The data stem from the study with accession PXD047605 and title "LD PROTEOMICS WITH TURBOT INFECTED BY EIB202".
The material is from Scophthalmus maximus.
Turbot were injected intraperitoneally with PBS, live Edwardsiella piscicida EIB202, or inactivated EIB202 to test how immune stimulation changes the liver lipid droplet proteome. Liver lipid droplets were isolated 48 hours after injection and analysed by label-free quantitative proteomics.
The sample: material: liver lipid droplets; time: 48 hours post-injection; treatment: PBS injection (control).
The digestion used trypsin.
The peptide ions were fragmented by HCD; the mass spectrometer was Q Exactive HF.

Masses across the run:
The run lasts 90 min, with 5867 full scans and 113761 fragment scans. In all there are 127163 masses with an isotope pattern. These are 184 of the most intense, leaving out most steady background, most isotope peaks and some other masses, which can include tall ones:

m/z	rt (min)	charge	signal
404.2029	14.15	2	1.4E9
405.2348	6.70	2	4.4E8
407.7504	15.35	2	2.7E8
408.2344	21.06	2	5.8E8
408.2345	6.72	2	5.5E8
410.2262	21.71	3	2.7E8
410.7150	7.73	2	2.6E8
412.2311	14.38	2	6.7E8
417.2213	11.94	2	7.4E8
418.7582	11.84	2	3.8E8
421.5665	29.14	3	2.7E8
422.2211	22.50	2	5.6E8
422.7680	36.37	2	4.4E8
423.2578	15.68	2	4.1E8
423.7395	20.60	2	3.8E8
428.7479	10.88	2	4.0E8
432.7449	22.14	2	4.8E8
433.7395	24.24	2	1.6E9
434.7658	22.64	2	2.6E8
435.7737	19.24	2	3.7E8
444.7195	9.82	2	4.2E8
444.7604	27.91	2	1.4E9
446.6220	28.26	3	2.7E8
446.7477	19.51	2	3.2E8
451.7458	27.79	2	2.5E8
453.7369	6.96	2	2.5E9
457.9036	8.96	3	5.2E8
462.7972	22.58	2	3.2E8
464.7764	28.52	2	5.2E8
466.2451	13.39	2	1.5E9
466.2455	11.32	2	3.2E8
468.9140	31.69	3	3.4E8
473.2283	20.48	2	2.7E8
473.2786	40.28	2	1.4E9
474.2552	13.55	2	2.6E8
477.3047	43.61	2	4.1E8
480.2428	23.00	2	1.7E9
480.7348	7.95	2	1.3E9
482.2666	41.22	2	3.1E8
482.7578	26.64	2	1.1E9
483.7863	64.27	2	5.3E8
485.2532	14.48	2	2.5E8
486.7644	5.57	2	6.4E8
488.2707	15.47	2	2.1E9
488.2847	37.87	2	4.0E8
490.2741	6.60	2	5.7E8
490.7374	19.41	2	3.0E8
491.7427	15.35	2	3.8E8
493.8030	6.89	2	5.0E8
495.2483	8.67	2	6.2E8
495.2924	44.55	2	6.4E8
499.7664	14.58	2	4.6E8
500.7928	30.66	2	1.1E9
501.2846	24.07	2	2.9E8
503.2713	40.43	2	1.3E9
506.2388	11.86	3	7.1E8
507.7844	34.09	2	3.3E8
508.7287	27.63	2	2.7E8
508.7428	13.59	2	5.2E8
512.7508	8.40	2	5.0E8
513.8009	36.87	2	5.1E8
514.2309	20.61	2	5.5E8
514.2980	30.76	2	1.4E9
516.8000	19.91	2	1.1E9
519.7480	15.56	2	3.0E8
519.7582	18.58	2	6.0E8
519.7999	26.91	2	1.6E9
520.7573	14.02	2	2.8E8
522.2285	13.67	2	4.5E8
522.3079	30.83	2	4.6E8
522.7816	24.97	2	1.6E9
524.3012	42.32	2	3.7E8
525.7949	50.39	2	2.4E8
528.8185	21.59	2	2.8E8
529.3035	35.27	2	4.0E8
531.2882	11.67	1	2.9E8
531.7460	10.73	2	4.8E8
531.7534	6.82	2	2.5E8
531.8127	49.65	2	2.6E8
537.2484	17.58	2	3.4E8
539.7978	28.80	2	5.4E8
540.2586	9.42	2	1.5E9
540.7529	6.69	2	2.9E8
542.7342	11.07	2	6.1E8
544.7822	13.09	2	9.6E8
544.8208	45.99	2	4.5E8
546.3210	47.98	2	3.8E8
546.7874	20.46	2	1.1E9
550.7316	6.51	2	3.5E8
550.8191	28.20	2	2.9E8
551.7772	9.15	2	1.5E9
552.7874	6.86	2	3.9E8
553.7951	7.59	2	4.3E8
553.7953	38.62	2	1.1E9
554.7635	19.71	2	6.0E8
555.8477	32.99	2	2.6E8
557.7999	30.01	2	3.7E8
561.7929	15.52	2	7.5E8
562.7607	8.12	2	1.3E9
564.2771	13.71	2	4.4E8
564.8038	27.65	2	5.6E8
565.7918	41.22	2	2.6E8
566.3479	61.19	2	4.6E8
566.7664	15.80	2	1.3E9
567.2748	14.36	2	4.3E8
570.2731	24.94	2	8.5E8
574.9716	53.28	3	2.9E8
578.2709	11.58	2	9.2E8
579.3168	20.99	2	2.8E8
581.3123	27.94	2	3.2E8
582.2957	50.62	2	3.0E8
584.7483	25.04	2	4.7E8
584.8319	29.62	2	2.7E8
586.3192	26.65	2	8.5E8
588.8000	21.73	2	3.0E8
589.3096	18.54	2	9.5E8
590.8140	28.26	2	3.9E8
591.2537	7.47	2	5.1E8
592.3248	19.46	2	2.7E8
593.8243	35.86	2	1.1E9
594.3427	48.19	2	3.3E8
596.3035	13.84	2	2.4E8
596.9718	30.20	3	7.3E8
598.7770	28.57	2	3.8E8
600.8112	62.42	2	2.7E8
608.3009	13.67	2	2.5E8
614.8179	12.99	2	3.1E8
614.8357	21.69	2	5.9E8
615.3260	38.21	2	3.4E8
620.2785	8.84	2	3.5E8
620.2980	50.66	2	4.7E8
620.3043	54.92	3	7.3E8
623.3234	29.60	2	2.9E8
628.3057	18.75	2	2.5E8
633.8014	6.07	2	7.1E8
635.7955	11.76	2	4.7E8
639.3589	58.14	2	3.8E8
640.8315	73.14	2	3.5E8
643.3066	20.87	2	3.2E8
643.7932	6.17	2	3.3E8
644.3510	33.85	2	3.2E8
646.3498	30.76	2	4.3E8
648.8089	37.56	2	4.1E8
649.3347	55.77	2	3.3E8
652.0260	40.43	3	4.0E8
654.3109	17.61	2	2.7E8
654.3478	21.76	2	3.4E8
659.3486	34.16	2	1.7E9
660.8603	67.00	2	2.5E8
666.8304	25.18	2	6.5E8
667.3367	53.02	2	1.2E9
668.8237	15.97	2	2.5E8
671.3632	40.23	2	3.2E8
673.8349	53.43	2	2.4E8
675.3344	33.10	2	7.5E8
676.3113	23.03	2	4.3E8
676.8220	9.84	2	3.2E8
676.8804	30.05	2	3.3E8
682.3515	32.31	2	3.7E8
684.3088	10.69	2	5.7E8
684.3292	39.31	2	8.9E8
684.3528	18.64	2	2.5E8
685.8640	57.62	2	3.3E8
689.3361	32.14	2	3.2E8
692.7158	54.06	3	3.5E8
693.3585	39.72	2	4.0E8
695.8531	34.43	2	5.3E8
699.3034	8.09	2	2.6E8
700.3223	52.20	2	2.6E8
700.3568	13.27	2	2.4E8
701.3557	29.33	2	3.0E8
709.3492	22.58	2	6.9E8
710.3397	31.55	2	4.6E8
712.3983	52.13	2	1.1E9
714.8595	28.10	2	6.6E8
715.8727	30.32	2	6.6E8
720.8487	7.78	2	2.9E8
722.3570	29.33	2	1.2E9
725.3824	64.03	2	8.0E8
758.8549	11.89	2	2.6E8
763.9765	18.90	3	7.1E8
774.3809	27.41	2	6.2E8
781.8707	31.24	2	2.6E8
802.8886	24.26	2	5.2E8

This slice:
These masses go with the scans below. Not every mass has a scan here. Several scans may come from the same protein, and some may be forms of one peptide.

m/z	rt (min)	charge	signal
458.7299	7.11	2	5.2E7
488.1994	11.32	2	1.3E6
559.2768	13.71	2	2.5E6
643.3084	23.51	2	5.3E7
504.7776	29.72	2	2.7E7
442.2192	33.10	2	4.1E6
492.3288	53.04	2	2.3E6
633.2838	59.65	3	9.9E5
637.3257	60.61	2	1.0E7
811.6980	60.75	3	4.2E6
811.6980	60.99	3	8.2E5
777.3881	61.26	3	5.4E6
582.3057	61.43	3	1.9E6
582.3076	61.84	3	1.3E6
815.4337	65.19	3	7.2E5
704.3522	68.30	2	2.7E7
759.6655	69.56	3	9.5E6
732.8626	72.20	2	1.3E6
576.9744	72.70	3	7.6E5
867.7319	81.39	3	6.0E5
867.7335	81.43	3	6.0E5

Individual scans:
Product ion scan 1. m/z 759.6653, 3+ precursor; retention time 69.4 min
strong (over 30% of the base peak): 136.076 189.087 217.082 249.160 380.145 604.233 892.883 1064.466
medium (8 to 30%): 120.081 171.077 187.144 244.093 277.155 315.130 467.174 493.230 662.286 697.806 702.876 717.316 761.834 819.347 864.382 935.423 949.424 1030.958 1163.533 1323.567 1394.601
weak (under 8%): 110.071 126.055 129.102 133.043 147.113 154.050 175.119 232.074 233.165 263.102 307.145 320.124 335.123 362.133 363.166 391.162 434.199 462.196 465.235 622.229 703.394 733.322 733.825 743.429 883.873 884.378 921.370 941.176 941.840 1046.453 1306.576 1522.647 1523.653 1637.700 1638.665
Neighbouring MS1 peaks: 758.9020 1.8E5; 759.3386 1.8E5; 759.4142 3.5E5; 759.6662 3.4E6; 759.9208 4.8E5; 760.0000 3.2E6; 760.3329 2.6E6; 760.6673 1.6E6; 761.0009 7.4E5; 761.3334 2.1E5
Peptide candidates:
1. SEYIFDGAAC(cam)VEAFLHC(cam)C(cam)K [99%]
Peak labels: 110.071 = immonium H; 120.081 = immonium F; 129.102 = y1-H2O; 133.043 = immonium C(cam); 136.076 = immonium Y; 147.113 = y1; 189.087 = a2; 217.082 = b2; 232.074 = int AC(cam); 244.093 = int DGA; 249.160 = int YI-CO; 263.102 = int FD; 277.155 = int YI; 307.145 = y2; 315.130 = int DGAA; 320.124 = int FDG; 362.133 = b3-H2O; 380.145 = b3; 391.162 = int FDGA; 465.235 = a4; 467.174 = y3; 493.230 = b4; 604.233 = y4; 662.286 = y10++; 697.806 = y11++; 717.316 = y5; 733.322 = y12++; 733.825 = y12++ 13C; 761.834 = y13++; 819.347 = y14++; 864.382 = y6; 883.873 = y15-H2O++; 884.378 = y15-H2O++ 13C; 892.883 = y15++; 935.423 = y7; 949.424 = y16++; 1030.958 = y17++; 1046.453 = y8-H2O; 1064.466 = y8; 1163.533 = y9; 1323.567 = y10; 1394.601 = y11; 1522.647 = y13; 1523.653 = y13 13C; 1637.700 = y14

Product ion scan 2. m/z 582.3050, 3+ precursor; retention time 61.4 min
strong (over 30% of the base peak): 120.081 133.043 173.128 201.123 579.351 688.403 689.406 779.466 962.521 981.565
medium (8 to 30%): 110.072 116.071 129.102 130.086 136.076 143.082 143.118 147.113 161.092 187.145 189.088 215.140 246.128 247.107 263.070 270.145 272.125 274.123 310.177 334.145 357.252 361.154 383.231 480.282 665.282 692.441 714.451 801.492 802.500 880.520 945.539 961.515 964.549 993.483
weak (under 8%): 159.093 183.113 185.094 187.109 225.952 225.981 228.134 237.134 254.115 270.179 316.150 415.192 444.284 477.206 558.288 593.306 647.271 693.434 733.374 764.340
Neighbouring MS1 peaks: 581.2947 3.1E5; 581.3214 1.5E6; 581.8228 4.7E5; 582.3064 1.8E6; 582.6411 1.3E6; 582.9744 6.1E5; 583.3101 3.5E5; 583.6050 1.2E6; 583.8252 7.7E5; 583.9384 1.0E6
Peptide candidates:
1. STTIM(ox)DVTTSLVGIYK [99%]
Peak labels: 129.102 = y1-H2O; 130.086 = y1-NH3; 136.076 = immonium Y; 147.113 = y1; 161.092 = a2; 189.088 = b2; 270.179 = int LVG; 272.125 = b3-H2O; 310.177 = y2; 316.150 = int DVT; 480.282 = y4; 579.351 = y5; 647.271 = b6-H2O; 665.282 = b6; 692.441 = y6; 779.466 = y7; 880.520 = y8; 981.565 = y9
Likely interfering peptide: SLC(cam)IPFSPLK (2+), giving 201.123 = b2; 357.252 = y3; 361.154 = b3; 444.284 = y4; 688.403 = y6; 801.492 = y7; 961.515 = y8

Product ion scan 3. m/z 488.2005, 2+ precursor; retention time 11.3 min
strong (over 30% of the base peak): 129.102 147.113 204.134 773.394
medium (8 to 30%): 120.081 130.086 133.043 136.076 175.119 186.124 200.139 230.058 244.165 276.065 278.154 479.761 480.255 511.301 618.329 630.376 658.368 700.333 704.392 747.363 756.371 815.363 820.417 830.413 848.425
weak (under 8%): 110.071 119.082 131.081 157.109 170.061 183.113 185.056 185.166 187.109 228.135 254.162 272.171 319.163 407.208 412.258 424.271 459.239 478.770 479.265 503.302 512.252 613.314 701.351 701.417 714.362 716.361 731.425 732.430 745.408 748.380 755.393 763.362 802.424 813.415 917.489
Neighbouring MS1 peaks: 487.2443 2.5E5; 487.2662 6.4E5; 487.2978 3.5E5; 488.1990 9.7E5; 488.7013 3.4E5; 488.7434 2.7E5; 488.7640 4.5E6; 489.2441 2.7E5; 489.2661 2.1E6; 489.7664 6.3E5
Peptide candidates:
1. C(cam)DSTSFMK [99%]
Peak labels: 120.081 = immonium F; 129.102 = y1-H2O; 130.086 = y1-NH3; 133.043 = a1; 147.113 = y1; 276.065 = b2; 278.154 = y2; 407.208 = y3-H2O; 512.252 = y4; 700.333 = y6; 815.363 = y7

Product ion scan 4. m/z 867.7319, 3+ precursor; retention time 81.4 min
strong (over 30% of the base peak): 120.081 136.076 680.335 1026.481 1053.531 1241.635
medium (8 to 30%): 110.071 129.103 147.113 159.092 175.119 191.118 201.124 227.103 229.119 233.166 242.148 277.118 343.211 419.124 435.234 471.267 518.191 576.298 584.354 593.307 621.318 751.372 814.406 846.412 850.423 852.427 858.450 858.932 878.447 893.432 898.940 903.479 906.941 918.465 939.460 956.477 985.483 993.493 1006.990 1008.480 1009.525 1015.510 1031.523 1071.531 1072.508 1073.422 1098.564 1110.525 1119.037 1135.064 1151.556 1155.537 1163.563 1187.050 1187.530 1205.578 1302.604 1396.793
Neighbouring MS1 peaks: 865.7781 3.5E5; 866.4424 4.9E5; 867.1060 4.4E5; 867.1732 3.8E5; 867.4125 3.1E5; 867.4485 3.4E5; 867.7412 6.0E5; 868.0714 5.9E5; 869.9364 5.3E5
Peptide candidates:
1. DSM(ox)SVFFDAGLLFESSTASGTPYR [90%]
Peak labels: 120.081 = immonium F; 136.076 = immonium Y; 175.119 = y1; 242.148 = int AGL; 419.124 = b4-H2O; 435.234 = y3; 518.191 = b5-H2O; 593.307 = y5; 680.335 = y6; 751.372 = y7; 852.427 = y8; 939.460 = y9; 1008.480 = y10-H2O; 1026.481 = y10; 1073.422 = b10; 1155.537 = y11; 1302.604 = y12

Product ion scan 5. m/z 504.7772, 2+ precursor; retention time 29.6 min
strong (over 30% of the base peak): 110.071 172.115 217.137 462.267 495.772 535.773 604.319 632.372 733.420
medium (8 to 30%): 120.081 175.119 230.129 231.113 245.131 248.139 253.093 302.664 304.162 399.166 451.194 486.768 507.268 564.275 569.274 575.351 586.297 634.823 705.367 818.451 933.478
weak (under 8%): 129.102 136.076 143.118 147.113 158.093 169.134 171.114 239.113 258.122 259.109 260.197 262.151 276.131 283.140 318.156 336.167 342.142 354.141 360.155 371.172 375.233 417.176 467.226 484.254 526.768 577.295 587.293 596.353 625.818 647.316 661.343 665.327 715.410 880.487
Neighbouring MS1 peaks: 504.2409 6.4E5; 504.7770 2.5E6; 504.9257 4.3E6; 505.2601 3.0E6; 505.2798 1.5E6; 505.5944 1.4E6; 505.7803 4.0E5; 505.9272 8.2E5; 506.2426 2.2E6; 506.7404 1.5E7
Peptide candidates:
1. QFTGISLSR [99%]
Peak labels: 120.081 = immonium F; 158.093 = y1-NH3; 175.119 = y1; 248.139 = a2; 258.122 = b2-H2O; 259.109 = b2-NH3; 262.151 = y2; 276.131 = b2; 360.155 = b3-NH3; 375.233 = y3; 417.176 = b4-NH3; 462.267 = y4; 495.772 = prec-H2O++; 575.351 = y5; 632.372 = y6; 715.410 = y7-H2O; 733.420 = y7; 880.487 = y8

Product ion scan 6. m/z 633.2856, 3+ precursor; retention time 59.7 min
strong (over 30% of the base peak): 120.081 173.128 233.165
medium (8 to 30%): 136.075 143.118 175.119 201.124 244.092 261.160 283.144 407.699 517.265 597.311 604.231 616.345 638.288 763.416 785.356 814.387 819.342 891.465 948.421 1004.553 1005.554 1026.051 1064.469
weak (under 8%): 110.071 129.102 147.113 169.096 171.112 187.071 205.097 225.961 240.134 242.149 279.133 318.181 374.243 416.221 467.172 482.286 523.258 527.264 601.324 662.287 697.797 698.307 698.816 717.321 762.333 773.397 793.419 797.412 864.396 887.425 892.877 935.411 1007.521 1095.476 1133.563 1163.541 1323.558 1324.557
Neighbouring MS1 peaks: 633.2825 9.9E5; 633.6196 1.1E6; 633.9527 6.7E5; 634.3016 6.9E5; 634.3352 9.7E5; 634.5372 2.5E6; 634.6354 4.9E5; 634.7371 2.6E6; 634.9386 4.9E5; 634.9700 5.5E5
Against scan 1, the neutral mass is about 379.14 Da lighter. Shared peaks include that scan's y7, y8, y9, y10, y10++, y11++, y14++ and y15++.
Peptide candidates:
1. IFDGAAC(cam)VEAFLHC(cam)C(cam)K [99%]
Peak labels: 110.071 = immonium H; 120.081 = immonium F; 129.102 = y1-H2O; 147.113 = y1; 233.165 = a2; 244.092 = int DGA; 261.160 = b2; 467.172 = y3; 604.231 = y4; 662.287 = y10++; 697.797 = y11++; 717.321 = y5; 819.342 = y14++; 864.396 = y6; 892.877 = y15++; 935.411 = y7; 1064.469 = y8; 1163.541 = y9; 1323.558 = y10; 1324.557 = y10 13C

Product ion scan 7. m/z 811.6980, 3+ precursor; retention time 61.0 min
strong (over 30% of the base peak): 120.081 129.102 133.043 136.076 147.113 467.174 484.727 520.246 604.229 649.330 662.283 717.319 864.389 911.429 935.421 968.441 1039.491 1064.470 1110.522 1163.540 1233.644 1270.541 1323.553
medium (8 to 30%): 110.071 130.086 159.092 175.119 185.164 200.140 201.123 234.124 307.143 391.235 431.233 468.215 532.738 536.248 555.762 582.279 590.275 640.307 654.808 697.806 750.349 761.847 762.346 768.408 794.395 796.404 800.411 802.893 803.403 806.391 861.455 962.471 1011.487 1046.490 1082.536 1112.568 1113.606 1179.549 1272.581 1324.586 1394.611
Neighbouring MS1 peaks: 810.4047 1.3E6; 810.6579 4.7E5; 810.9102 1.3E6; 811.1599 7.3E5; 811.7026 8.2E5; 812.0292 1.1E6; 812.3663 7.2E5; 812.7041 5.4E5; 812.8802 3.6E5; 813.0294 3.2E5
Relative to scan 1, the neutral mass is about 156.10 Da heavier. Shared peaks include that scan's y7, y8, y9, y10, y10++, y11, y11++ and y13++. Moved by the same mass: scan 1's b3 to 536.248 (b4 here), b4 to 649.330 (b5 here).
Peptide candidates:
1. RSEYIFDGAAC(cam)VEAFLHC(cam)C(cam)K [99%]
Peak labels: 110.071 = immonium H; 120.081 = immonium F; 129.102 = y1-H2O; 130.086 = y1-NH3; 133.043 = immonium C(cam); 136.076 = immonium Y; 147.113 = y1; 307.143 = y2; 467.174 = y3; 468.215 = y7++; 484.727 = b8++; 520.246 = b9++; 532.738 = y8++; 536.248 = b4; 555.762 = b10++; 582.279 = y9++; 604.229 = y4; 649.330 = b5; 662.283 = y10++; 697.806 = y11++; 717.319 = y5; 761.847 = y13++; 762.346 = y13++ 13C; 768.408 = a6; 796.404 = b6; 864.389 = y6; 911.429 = b7; 935.421 = y7; 968.441 = b8; 1011.487 = a9; 1039.491 = b9; 1064.470 = y8; 1110.522 = b10; 1163.540 = y9; 1270.541 = b11; 1323.553 = y10; 1394.611 = y11

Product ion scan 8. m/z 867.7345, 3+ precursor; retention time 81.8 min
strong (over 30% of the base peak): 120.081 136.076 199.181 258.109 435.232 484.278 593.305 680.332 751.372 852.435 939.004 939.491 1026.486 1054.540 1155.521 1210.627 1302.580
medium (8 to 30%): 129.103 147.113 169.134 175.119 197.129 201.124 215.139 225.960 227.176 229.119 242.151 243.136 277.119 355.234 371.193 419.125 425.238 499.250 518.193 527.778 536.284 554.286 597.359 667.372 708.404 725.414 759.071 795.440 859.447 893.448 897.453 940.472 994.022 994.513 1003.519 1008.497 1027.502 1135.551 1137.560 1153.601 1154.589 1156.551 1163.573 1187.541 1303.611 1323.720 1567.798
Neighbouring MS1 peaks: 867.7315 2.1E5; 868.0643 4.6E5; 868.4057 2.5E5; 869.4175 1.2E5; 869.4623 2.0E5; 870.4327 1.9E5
Same precursor as scan 4 and at about the same time. The peaks in common include that scan's y3, y5, y6, y7, y8, y10, y11 and y12.
Peptide candidates:
1. DSM(ox)SVFFDAGLLFESSTASGTPYR [90%]
Peak labels: 120.081 = immonium F; 136.076 = immonium Y; 175.119 = y1; 242.151 = int AGL; 355.234 = int AGLL; 419.125 = b4-H2O; 435.232 = y3; 518.193 = b5-H2O; 536.284 = y4; 593.305 = y5; 680.332 = y6; 751.372 = y7; 852.435 = y8; 1026.486 = y10; 1155.521 = y11; 1302.580 = y12; 1567.798 = y15-H2O

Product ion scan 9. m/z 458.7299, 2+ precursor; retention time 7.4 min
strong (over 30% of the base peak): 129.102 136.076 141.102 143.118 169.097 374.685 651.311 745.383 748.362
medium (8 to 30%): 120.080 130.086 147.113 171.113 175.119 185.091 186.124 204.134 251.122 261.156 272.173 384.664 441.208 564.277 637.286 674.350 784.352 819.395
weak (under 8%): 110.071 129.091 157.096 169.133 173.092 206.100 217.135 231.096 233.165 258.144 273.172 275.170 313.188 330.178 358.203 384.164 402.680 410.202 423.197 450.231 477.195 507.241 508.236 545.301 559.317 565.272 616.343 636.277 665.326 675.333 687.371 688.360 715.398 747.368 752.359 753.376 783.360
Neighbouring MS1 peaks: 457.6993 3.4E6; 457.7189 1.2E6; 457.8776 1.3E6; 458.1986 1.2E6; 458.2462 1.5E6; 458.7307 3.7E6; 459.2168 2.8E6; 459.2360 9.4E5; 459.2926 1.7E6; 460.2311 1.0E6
Peptide candidates:
1. PAPSYEPR [99%]
Peak labels: 136.076 = immonium Y; 141.102 = a2; 157.096 = int PS-CO; 169.097 = b2; 175.119 = y1; 185.091 = int PS; 272.173 = y2; 374.685 = y6++; 410.202 = y7++; 477.195 = int PSYE; 564.277 = y4; 651.311 = y5; 748.362 = y6; 819.395 = y7

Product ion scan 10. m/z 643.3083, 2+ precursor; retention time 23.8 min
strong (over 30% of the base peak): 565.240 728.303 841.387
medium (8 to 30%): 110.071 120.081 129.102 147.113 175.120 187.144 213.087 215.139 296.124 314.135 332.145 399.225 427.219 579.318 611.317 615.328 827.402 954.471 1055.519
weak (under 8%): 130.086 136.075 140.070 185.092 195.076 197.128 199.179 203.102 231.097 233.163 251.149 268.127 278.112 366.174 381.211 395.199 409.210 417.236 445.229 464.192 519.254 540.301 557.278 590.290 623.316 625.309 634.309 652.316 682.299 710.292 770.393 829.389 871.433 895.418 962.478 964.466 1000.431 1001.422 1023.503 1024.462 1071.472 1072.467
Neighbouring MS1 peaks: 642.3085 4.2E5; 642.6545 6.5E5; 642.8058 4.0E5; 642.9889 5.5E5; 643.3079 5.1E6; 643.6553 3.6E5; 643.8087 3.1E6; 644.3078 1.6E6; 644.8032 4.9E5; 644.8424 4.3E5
Peptide candidates:
1. ETTLLYTC(cam)ER [99%]
Peak labels: 136.075 = immonium Y; 175.120 = y1; 187.144 = int TL-CO; 197.128 = int TL-H2O; 203.102 = a2; 213.087 = b2-H2O; 215.139 = int TL; 231.097 = b2; 314.135 = b3-H2O; 332.145 = b3; 417.236 = a4; 427.219 = b4-H2O; 445.229 = b4; 464.192 = y3; 519.254 = y8-H2O++; 540.301 = b5-H2O; 565.240 = y4; 634.309 = prec-H2O++; 710.292 = y5-H2O; 728.303 = y5; 841.387 = y6; 954.471 = y7; 1055.519 = y8

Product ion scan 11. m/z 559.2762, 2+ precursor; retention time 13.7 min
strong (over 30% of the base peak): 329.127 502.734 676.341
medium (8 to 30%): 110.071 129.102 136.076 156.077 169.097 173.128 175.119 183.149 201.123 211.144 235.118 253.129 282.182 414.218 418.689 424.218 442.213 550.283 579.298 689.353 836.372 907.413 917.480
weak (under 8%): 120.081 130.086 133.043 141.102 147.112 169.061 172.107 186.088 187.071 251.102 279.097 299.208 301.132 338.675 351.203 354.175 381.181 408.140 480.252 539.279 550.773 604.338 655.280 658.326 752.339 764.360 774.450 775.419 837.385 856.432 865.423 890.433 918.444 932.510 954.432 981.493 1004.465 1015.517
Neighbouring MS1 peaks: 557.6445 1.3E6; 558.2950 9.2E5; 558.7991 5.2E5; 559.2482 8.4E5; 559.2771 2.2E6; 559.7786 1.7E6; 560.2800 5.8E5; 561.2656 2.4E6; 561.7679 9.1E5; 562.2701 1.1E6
Peptide candidates:
1. LPAC(cam)PPQTPH [99%]
Peak labels: 110.071 = immonium H; 133.043 = immonium C(cam); 141.102 = int PA-CO; 156.077 = y1; 169.097 = int PA; 183.149 = a2; 211.144 = b2; 235.118 = y2-H2O; 253.129 = y2; 282.182 = b3; 329.127 = int PAC(cam); 338.675 = y6++; 354.175 = y3; 414.218 = a4; 418.689 = y7++; 424.218 = int PPQT; 442.213 = b4; 502.734 = y9++; 658.326 = y6-H2O; 676.341 = y6; 836.372 = y7; 865.423 = b8; 907.413 = y8; 1004.465 = y9

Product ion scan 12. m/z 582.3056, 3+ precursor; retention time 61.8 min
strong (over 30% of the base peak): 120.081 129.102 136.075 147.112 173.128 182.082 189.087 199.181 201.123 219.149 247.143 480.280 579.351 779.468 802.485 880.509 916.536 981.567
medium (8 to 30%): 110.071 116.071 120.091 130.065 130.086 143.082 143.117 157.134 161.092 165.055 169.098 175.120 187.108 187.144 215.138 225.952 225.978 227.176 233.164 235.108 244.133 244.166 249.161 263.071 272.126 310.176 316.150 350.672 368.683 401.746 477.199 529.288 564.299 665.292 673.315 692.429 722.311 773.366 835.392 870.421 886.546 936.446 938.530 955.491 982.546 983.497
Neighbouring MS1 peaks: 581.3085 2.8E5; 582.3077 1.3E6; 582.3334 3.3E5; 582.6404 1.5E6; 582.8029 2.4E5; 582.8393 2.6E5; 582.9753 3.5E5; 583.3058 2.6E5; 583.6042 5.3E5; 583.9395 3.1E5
The same precursor as scan 2 and at about the same time. Recurring here: scan 2's y1, y2, y4, y5, y6, y7, y8 and y9.
Peptide candidates:
1. STTIM(ox)DVTTSLVGIYK [99%]
Peak labels: 129.102 = y1-H2O; 130.086 = y1-NH3; 136.075 = immonium Y; 147.112 = y1; 161.092 = a2; 189.087 = b2; 272.126 = b3-H2O; 310.176 = y2; 316.150 = int DVT; 477.199 = int TIM(ox)D; 480.280 = y4; 579.351 = y5; 665.292 = b6; 692.429 = y6; 779.468 = y7; 880.509 = y8; 981.567 = y9

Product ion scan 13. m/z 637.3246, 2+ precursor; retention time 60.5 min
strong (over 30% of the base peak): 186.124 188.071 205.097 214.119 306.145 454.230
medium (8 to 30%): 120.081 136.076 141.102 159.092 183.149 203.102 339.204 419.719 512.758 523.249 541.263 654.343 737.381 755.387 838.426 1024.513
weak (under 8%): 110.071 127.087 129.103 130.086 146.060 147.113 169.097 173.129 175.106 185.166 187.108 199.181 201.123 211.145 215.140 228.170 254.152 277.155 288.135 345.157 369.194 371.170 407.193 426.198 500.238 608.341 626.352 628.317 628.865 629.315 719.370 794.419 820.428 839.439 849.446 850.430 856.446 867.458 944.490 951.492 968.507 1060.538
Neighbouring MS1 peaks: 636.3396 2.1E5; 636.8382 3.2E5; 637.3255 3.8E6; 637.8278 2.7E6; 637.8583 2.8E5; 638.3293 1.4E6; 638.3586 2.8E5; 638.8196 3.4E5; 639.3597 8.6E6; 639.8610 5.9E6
Peptide candidates:
1. NVPLQDSITTW [70%]
Peak labels: 159.092 = immonium W; 173.129 = int SI-CO; 183.149 = int PL-CO; 186.124 = a2; 201.123 = int SI; 203.102 = int TT; 205.097 = y1; 211.145 = int PL; 214.119 = b2; 215.140 = int IT; 288.135 = y2-H2O; 306.145 = y2; 339.204 = int PLQ; 407.193 = y3; 454.230 = int PLQD; 541.263 = int PLQDS; 628.317 = prec-H2O++; 654.343 = int PLQDSI; 849.446 = b8-H2O; 850.430 = b8-NH3; 867.458 = b8; 968.507 = b9; 1060.538 = y9

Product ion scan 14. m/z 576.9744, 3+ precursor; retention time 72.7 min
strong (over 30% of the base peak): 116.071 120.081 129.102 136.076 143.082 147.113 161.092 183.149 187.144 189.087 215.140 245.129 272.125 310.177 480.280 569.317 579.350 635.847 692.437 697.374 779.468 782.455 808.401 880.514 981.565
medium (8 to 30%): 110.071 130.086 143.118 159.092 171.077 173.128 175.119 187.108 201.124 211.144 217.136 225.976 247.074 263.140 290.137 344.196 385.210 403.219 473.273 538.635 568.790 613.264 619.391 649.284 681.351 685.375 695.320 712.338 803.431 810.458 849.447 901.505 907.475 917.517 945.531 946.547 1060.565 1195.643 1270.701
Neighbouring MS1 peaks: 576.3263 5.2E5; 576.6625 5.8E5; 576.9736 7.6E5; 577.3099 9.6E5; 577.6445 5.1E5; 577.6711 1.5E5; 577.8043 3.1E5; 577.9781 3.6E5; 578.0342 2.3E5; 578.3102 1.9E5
Against scan 2, the neutral mass is about 15.99 Da lighter. Recurring here: scan 2's y1, y2, y4, y5, y6, y7, y8 and y9. Shifted by that mass: that scan's b6 to 649.284.
Peptide candidates:
1. STTIMDVTTSLVGIYK [99%]
Peak labels: 129.102 = y1-H2O; 130.086 = y1-NH3; 136.076 = immonium Y; 147.113 = y1; 161.092 = a2; 171.077 = b2-H2O; 173.128 = int VT-CO; 187.144 = int TI-CO; 189.087 = b2; 201.124 = int VT; 215.140 = int TI; 217.136 = int IM-CO; 245.129 = int IM; 247.074 = int MD; 272.125 = b3-H2O; 290.137 = b3; 310.177 = y2; 385.210 = b4-H2O; 403.219 = b4; 480.280 = y4; 579.350 = y5; 649.284 = b6; 692.437 = y6; 779.468 = y7; 880.514 = y8; 981.565 = y9; 1195.643 = y11
Likely interfering peptide: LPFVPLSYIQGLSHR (3+), giving 175.119 = y1; 211.144 = b2; 569.317 = y5; 697.374 = y6; 810.458 = y7; 917.517 = b8

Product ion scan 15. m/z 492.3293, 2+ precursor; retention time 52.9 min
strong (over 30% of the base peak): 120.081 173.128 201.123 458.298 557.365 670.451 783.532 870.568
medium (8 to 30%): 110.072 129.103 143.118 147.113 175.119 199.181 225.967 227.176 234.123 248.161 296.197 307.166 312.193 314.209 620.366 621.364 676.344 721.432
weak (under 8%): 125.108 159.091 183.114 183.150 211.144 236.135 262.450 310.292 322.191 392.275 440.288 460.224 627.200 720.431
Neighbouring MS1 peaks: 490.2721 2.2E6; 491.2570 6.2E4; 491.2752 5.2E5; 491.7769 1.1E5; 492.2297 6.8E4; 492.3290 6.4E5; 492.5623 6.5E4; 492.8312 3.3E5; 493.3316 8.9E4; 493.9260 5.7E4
Peptide candidates:
1. ISLIVPITK [99%]
Peak labels: 129.103 = y1-H2O; 147.113 = y1; 173.128 = a2; 183.114 = b2-H2O; 183.150 = int PI-CO; 199.181 = int LI-CO; 201.123 = b2; 211.144 = int PI; 227.176 = int LI; 248.161 = y2; 296.197 = b3-H2O; 312.193 = int PIT; 314.209 = b3; 392.275 = y7++; 440.288 = y4-H2O; 458.298 = y4; 557.365 = y5; 670.451 = y6; 783.532 = y7; 870.568 = y8

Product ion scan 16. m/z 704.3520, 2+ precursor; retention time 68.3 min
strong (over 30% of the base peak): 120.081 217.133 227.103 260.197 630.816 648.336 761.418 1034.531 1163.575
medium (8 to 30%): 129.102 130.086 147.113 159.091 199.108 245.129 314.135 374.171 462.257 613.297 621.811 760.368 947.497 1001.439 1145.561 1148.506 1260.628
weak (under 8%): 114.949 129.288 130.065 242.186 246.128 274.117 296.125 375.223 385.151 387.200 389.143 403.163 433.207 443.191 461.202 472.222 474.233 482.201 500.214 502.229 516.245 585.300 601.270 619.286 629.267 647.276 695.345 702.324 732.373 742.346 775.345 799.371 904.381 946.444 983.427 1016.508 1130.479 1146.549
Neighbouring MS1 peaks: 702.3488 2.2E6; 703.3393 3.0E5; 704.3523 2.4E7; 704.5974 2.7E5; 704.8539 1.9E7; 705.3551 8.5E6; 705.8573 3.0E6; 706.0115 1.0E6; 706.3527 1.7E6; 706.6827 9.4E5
Peptide candidates:
1. FPESWLWSDIK [99%]
Peak labels: 120.081 = immonium F; 129.102 = y1-H2O; 130.086 = y1-NH3; 147.113 = y1; 159.091 = immonium W; 199.108 = int PE-CO; 217.133 = a2; 227.103 = int PE; 242.186 = y2-H2O; 245.129 = b2; 260.197 = y2; 274.117 = int SW; 296.125 = int PES-H2O; 314.135 = int PES; 374.171 = b3; 375.223 = y3; 385.151 = int ESW-H2O; 387.200 = int SWL; 389.143 = int WSD; 403.163 = int ESW; 433.207 = a4; 443.191 = b4-H2O; 461.202 = b4; 462.257 = y4; 500.214 = int PESW; 502.229 = int LWSD; 516.245 = int ESWL; 613.297 = int PESWL; 619.286 = a5; 621.811 = y10-H2O++; 629.267 = b5-H2O; 630.816 = y10++; 647.276 = b5; 648.336 = y5; 695.345 = prec-H2O++; 732.373 = a6; 760.368 = b6; 761.418 = y6; 946.444 = b7; 947.497 = y7; 1034.531 = y8; 1145.561 = y9-H2O; 1146.549 = y9-NH3; 1148.506 = b9; 1163.575 = y9; 1260.628 = y10

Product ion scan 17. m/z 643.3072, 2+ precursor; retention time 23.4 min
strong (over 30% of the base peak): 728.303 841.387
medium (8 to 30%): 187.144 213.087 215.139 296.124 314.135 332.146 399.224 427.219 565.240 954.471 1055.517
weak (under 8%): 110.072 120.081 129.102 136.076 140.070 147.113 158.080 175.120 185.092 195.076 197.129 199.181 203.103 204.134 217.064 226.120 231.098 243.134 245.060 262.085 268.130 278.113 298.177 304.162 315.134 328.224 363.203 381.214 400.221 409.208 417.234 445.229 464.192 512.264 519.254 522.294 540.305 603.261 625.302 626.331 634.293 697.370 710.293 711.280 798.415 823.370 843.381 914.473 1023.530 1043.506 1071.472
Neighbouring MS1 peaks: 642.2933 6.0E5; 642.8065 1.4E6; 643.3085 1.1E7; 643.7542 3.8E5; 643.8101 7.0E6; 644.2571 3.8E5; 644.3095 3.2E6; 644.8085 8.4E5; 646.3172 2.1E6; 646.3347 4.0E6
The same precursor as scan 10 and at about the same time. The peaks in common include that scan's b4, y1, y3, y4, y5, y6, y7 and y8.
Peptide candidates:
1. ETTLLYTC(cam)ER [99%]
Peak labels: 136.076 = immonium Y; 175.120 = y1; 187.144 = int TL-CO; 197.129 = int TL-H2O; 203.103 = a2; 213.087 = b2-H2O; 215.139 = int TL; 231.098 = b2; 262.085 = int TC(cam); 304.162 = y2; 314.135 = b3-H2O; 328.224 = int TLL; 332.146 = b3; 417.234 = a4; 427.219 = b4-H2O; 445.229 = b4; 464.192 = y3; 519.254 = y8-H2O++; 540.305 = b5-H2O; 565.240 = y4; 710.293 = y5-H2O; 711.280 = y5-NH3; 728.303 = y5; 823.370 = y6-H2O; 841.387 = y6; 954.471 = y7; 1055.517 = y8

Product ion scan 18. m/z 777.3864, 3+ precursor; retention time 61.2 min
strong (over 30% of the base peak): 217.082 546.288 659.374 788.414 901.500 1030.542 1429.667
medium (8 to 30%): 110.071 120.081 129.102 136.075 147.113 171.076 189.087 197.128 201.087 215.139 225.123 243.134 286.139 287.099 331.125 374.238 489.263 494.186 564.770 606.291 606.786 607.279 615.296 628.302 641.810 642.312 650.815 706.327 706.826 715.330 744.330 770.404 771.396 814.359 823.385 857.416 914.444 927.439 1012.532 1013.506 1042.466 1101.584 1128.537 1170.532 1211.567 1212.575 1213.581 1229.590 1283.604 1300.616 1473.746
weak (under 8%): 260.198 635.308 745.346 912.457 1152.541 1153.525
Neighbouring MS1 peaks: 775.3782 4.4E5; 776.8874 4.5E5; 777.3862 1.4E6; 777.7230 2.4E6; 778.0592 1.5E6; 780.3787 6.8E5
Peptide candidates:
1. TN(deam)NYIHIGVDTAELELGDNLK [95%]
Peak labels: 110.071 = immonium H; 129.102 = y1-H2O; 136.075 = immonium Y; 147.113 = y1; 189.087 = a2; 201.087 = int AE; 215.139 = int EL-CO; 217.082 = b2; 225.123 = int EL-H2O; 243.134 = int EL; 260.198 = y2; 286.139 = int LGD; 287.099 = int GDN; 331.125 = b3; 374.238 = y3; 489.263 = y4; 494.186 = b4; 546.288 = y5; 564.770 = b10++; 606.291 = b11-H2O++; 606.786 = b11-NH3++; 607.279 = b5; 615.296 = b11++; 641.810 = b12-H2O++; 650.815 = b12++; 659.374 = y6; 706.327 = b13-H2O++; 706.826 = b13-NH3++; 715.330 = b13++; 744.330 = b6; 770.404 = y7-H2O; 788.414 = y7; 857.416 = b7; 901.500 = y8; 914.444 = b8; 1012.532 = y9-H2O; 1013.506 = b9; 1030.542 = y9; 1101.584 = y10; 1128.537 = b10; 1211.567 = b11-H2O; 1212.575 = b11-H2O 13C; 1213.581 = b11-H2O 13C2; 1229.590 = b11; 1283.604 = b12-NH3; 1300.616 = b12; 1429.667 = b13; 1473.746 = y14

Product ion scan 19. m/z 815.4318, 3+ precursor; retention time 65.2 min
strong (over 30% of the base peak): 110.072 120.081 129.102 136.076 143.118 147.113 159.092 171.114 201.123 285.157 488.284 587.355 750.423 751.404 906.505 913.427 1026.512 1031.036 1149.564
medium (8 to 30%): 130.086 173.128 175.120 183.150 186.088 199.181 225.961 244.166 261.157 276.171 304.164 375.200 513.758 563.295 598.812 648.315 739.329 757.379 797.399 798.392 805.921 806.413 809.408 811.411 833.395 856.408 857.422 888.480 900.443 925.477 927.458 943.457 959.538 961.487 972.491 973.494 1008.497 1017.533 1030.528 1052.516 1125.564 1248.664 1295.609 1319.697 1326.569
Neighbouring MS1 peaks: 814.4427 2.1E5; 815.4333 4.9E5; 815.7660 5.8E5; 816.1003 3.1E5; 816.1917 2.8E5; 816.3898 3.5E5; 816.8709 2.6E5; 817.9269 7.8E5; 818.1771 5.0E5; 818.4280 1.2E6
Peptide candidates:
1. VTGDPDATVGLVAVDQGVYVLNNK [99%]
Peak labels: 129.102 = y1-H2O; 130.086 = y1-NH3; 136.076 = immonium Y; 147.113 = y1; 173.128 = a2; 201.123 = b2; 261.157 = y2; 285.157 = int QGV; 375.200 = y3; 488.284 = y4; 587.355 = y5; 739.329 = b8-H2O; 750.423 = y6; 856.408 = b9; 906.505 = y8; 913.427 = b10; 1008.497 = b11-H2O; 1017.533 = y9-NH3; 1026.512 = b11; 1248.664 = y11; 1319.697 = y12

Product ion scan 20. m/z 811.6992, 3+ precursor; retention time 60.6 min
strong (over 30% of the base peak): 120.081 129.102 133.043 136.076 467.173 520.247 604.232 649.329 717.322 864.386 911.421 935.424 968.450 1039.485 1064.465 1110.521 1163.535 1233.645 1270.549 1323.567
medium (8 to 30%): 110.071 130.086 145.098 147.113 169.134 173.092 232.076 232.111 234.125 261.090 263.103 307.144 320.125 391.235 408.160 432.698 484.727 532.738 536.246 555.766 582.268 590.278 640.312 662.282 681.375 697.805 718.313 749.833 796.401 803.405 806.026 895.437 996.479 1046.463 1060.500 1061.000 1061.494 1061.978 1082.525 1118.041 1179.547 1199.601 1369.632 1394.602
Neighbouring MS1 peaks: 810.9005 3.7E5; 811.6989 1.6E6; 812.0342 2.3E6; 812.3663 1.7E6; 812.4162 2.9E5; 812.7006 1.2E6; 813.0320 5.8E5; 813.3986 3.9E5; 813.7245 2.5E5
The same precursor as scan 7 and at about the same time. Shared peaks include scan 7's y8, y8++, y9, y9++, y10, y10++, y11 and y11++.
Peptide candidates:
1. RSEYIFDGAAC(cam)VEAFLHC(cam)C(cam)K [99%]
Peak labels: 110.071 = immonium H; 120.081 = immonium F; 129.102 = y1-H2O; 130.086 = y1-NH3; 133.043 = immonium C(cam); 136.076 = immonium Y; 147.113 = y1; 232.076 = int AC(cam); 263.103 = int FD; 307.144 = y2; 320.125 = int FDG; 432.698 = y6++; 467.173 = y3; 484.727 = b8++; 520.247 = b9++; 532.738 = y8++; 536.246 = b4; 555.766 = b10++; 582.268 = y9++; 604.232 = y4; 649.329 = b5; 662.282 = y10++; 697.805 = y11++; 717.322 = y5; 749.833 = b13++; 796.401 = b6; 806.026 = prec-NH3+++; 864.386 = y6; 911.421 = b7; 935.424 = y7; 968.450 = b8; 1039.485 = b9; 1046.463 = y8-H2O; 1064.465 = y8; 1082.525 = a10; 1110.521 = b10; 1163.535 = y9; 1270.549 = b11; 1323.567 = y10; 1369.632 = b12; 1394.602 = y11

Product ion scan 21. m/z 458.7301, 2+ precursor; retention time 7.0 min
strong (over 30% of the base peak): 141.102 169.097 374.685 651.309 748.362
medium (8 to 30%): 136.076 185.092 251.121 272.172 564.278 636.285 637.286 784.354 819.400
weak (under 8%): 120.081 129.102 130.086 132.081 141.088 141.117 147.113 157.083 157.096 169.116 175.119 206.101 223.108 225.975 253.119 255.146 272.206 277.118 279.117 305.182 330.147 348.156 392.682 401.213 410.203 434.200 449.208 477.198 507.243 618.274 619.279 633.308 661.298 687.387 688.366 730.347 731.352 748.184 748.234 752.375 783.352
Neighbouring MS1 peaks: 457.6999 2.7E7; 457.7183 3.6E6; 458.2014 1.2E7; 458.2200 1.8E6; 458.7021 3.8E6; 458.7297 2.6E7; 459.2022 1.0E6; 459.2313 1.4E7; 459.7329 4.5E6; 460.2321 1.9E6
Same precursor as scan 9 and at about the same time. Shared peaks include that scan's y1, y2, y4, y5, y6, y6++, y7 and y7++.
Peptide candidates:
1. PAPSYEPR [99%]
Peak labels: 136.076 = immonium Y; 141.102 = a2; 157.096 = int PS-CO; 169.097 = b2; 175.119 = y1; 185.092 = int PS; 255.146 = y2-NH3; 272.172 = y2; 330.147 = int PSY-H2O; 348.156 = int PSY; 374.685 = y6++; 401.213 = y3; 410.203 = y7++; 477.198 = int PSYE; 564.278 = y4; 651.309 = y5; 730.347 = y6-H2O; 748.362 = y6; 819.400 = y7

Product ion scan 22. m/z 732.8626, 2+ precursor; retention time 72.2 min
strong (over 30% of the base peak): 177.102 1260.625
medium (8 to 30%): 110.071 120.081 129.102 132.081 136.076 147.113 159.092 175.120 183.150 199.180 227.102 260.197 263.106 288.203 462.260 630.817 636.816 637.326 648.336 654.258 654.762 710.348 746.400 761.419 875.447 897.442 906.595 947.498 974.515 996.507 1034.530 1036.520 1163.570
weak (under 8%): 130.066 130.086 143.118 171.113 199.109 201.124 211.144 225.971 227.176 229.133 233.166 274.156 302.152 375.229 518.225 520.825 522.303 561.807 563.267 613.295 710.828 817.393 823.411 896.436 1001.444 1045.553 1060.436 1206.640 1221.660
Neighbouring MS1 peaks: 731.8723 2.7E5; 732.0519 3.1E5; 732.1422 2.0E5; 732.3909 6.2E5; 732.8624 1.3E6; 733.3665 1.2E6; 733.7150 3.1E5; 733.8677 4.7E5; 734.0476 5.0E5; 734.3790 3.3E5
Relative to scan 16, this peptide measures about 57.02 Da heavier. The peaks in common include that scan's y4, y5, y6, y7, y8, y9, y10 and y10++. Shifted by that mass: that scan's b2 to 302.152, b4 to 518.225, b6 to 817.393.
Peptide candidates:
1. (cam)-FPESWLWSDIK [85%]
Peak labels: 120.081 = immonium F; 129.102 = y1-H2O; 130.086 = y1-NH3; 147.113 = y1; 159.092 = immonium W; 177.102 = a1; 199.109 = int PE-CO; 227.102 = int PE; 260.197 = y2; 274.156 = a2; 302.152 = b2; 462.260 = y4; 518.225 = b4; 613.295 = int PESWL; 630.817 = y10++; 648.336 = y5; 761.419 = y6; 817.393 = b6; 947.498 = y7; 1034.530 = y8; 1163.570 = y9; 1260.625 = y10

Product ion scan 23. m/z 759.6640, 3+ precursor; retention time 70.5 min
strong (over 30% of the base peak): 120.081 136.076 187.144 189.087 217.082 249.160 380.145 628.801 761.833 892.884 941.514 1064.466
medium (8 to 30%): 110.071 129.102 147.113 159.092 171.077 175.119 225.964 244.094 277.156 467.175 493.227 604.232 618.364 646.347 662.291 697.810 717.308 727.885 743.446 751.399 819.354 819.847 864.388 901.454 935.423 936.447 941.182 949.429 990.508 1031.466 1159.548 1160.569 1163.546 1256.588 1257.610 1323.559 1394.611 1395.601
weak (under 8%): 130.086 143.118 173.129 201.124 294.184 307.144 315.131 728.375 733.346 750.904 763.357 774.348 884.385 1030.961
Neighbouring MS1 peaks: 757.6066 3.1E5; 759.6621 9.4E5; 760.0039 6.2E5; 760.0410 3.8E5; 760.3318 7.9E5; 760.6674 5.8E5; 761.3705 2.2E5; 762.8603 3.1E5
The same precursor as scan 1. Shared peaks include that scan's y10++, y11, y11++, y13++, y14++, y15++, y16++ and y17++.
Peptide candidates:
1. SEYIFDGAAC(cam)VEAFLHC(cam)C(cam)K [99%]
Peak labels: 110.071 = immonium H; 120.081 = immonium F; 129.102 = y1-H2O; 130.086 = y1-NH3; 136.076 = immonium Y; 147.113 = y1; 189.087 = a2; 217.082 = b2; 244.094 = int DGA; 249.160 = int YI-CO; 277.156 = int YI; 307.144 = y2; 315.131 = int DGAA; 380.145 = b3; 467.175 = y3; 493.227 = b4; 604.232 = y4; 662.291 = y10++; 697.810 = y11++; 717.308 = y5; 761.833 = y13++; 819.354 = y14++; 864.388 = y6; 884.385 = y15-NH3++; 892.884 = y15++; 935.423 = y7; 949.429 = y16++; 1030.961 = y17++; 1031.466 = y17++ 13C; 1064.466 = y8; 1163.546 = y9; 1323.559 = y10; 1394.611 = y11; 1395.601 = b13-H2O

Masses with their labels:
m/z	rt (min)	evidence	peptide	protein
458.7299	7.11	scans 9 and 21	PAPSYEPR	Complement component C3 isoform 3 (A0A2U9BPE7)
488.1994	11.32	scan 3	C(cam)DSTSFMK	Complement component C3 isoform 3 (A0A2U9BPE7)
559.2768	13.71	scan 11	LPAC(cam)PPQTPH	Complement component C3 isoform 3 (A0A2U9BPE7)
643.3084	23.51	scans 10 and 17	ETTLLYTC(cam)ER	Complement component C3 isoform 3 (A0A2U9BPE7)
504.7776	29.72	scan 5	QFTGISLSR	Complement component C3 isoform 3 (A0A2U9BPE7)
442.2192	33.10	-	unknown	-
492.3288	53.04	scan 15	ISLIVPITK	Complement component C3 isoform 3 (A0A2U9BPE7)
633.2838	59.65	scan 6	IFDGAAC(cam)VEAFLHC(cam)C(cam)K	Complement component C3 isoform 3 (A0A2U9BPE7)
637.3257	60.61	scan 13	NVPLQDSITTW (uncertain)	Complement component C3 isoform 3 (A0A2U9BPE7), if the peptide is right
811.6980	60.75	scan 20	RSEYIFDGAAC(cam)VEAFLHC(cam)C(cam)K	Complement component C3 isoform 3 (A0A2U9BPE7)
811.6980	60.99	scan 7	RSEYIFDGAAC(cam)VEAFLHC(cam)C(cam)K	Complement component C3 isoform 3 (A0A2U9BPE7)
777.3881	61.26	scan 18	TN(deam)NYIHIGVDTAELELGDNLK	Complement component C3 isoform 3 (A0A2U9BPE7)
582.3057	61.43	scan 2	STTIM(ox)DVTTSLVGIYK	Complement component C3 isoform 3 (A0A2U9BPE7)
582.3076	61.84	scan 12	STTIM(ox)DVTTSLVGIYK	Complement component C3 isoform 3 (A0A2U9BPE7)
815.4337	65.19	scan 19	VTGDPDATVGLVAVDQGVYVLNNK	Complement component C3 isoform 3 (A0A2U9BPE7)
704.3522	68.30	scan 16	FPESWLWSDIK	Complement component C3 isoform 3 (A0A2U9BPE7)
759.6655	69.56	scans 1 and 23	SEYIFDGAAC(cam)VEAFLHC(cam)C(cam)K	Complement component C3 isoform 3 (A0A2U9BPE7)
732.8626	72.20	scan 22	(cam)-FPESWLWSDIK	Complement component C3 isoform 3 (A0A2U9BPE7)
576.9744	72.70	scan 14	STTIMDVTTSLVGIYK	Complement component C3 isoform 3 (A0A2U9BPE7)
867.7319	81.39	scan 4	DSM(ox)SVFFDAGLLFESSTASGTPYR	Complement component C3 isoform 3 (A0A2U9BPE7)
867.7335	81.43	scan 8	DSM(ox)SVFFDAGLLFESSTASGTPYR	Complement component C3 isoform 3 (A0A2U9BPE7)

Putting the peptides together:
- Scans 1, 2, 3, 4, 5, 6, 7, 8, 9, 10, 11, 12, 14, 15, 16, 17, 18, 19, 20, 21, 22 and 23: 14 peptides of Complement component C3 isoform 3 (LOC118312169, A0A2U9BPE7). These scans cover residues 453-473, 512-520, 563-570, 577-600, 626-649, 663-678, 692-721, 759-787 and 799-807 of its 1658 residues. Scan 13 may belong here too.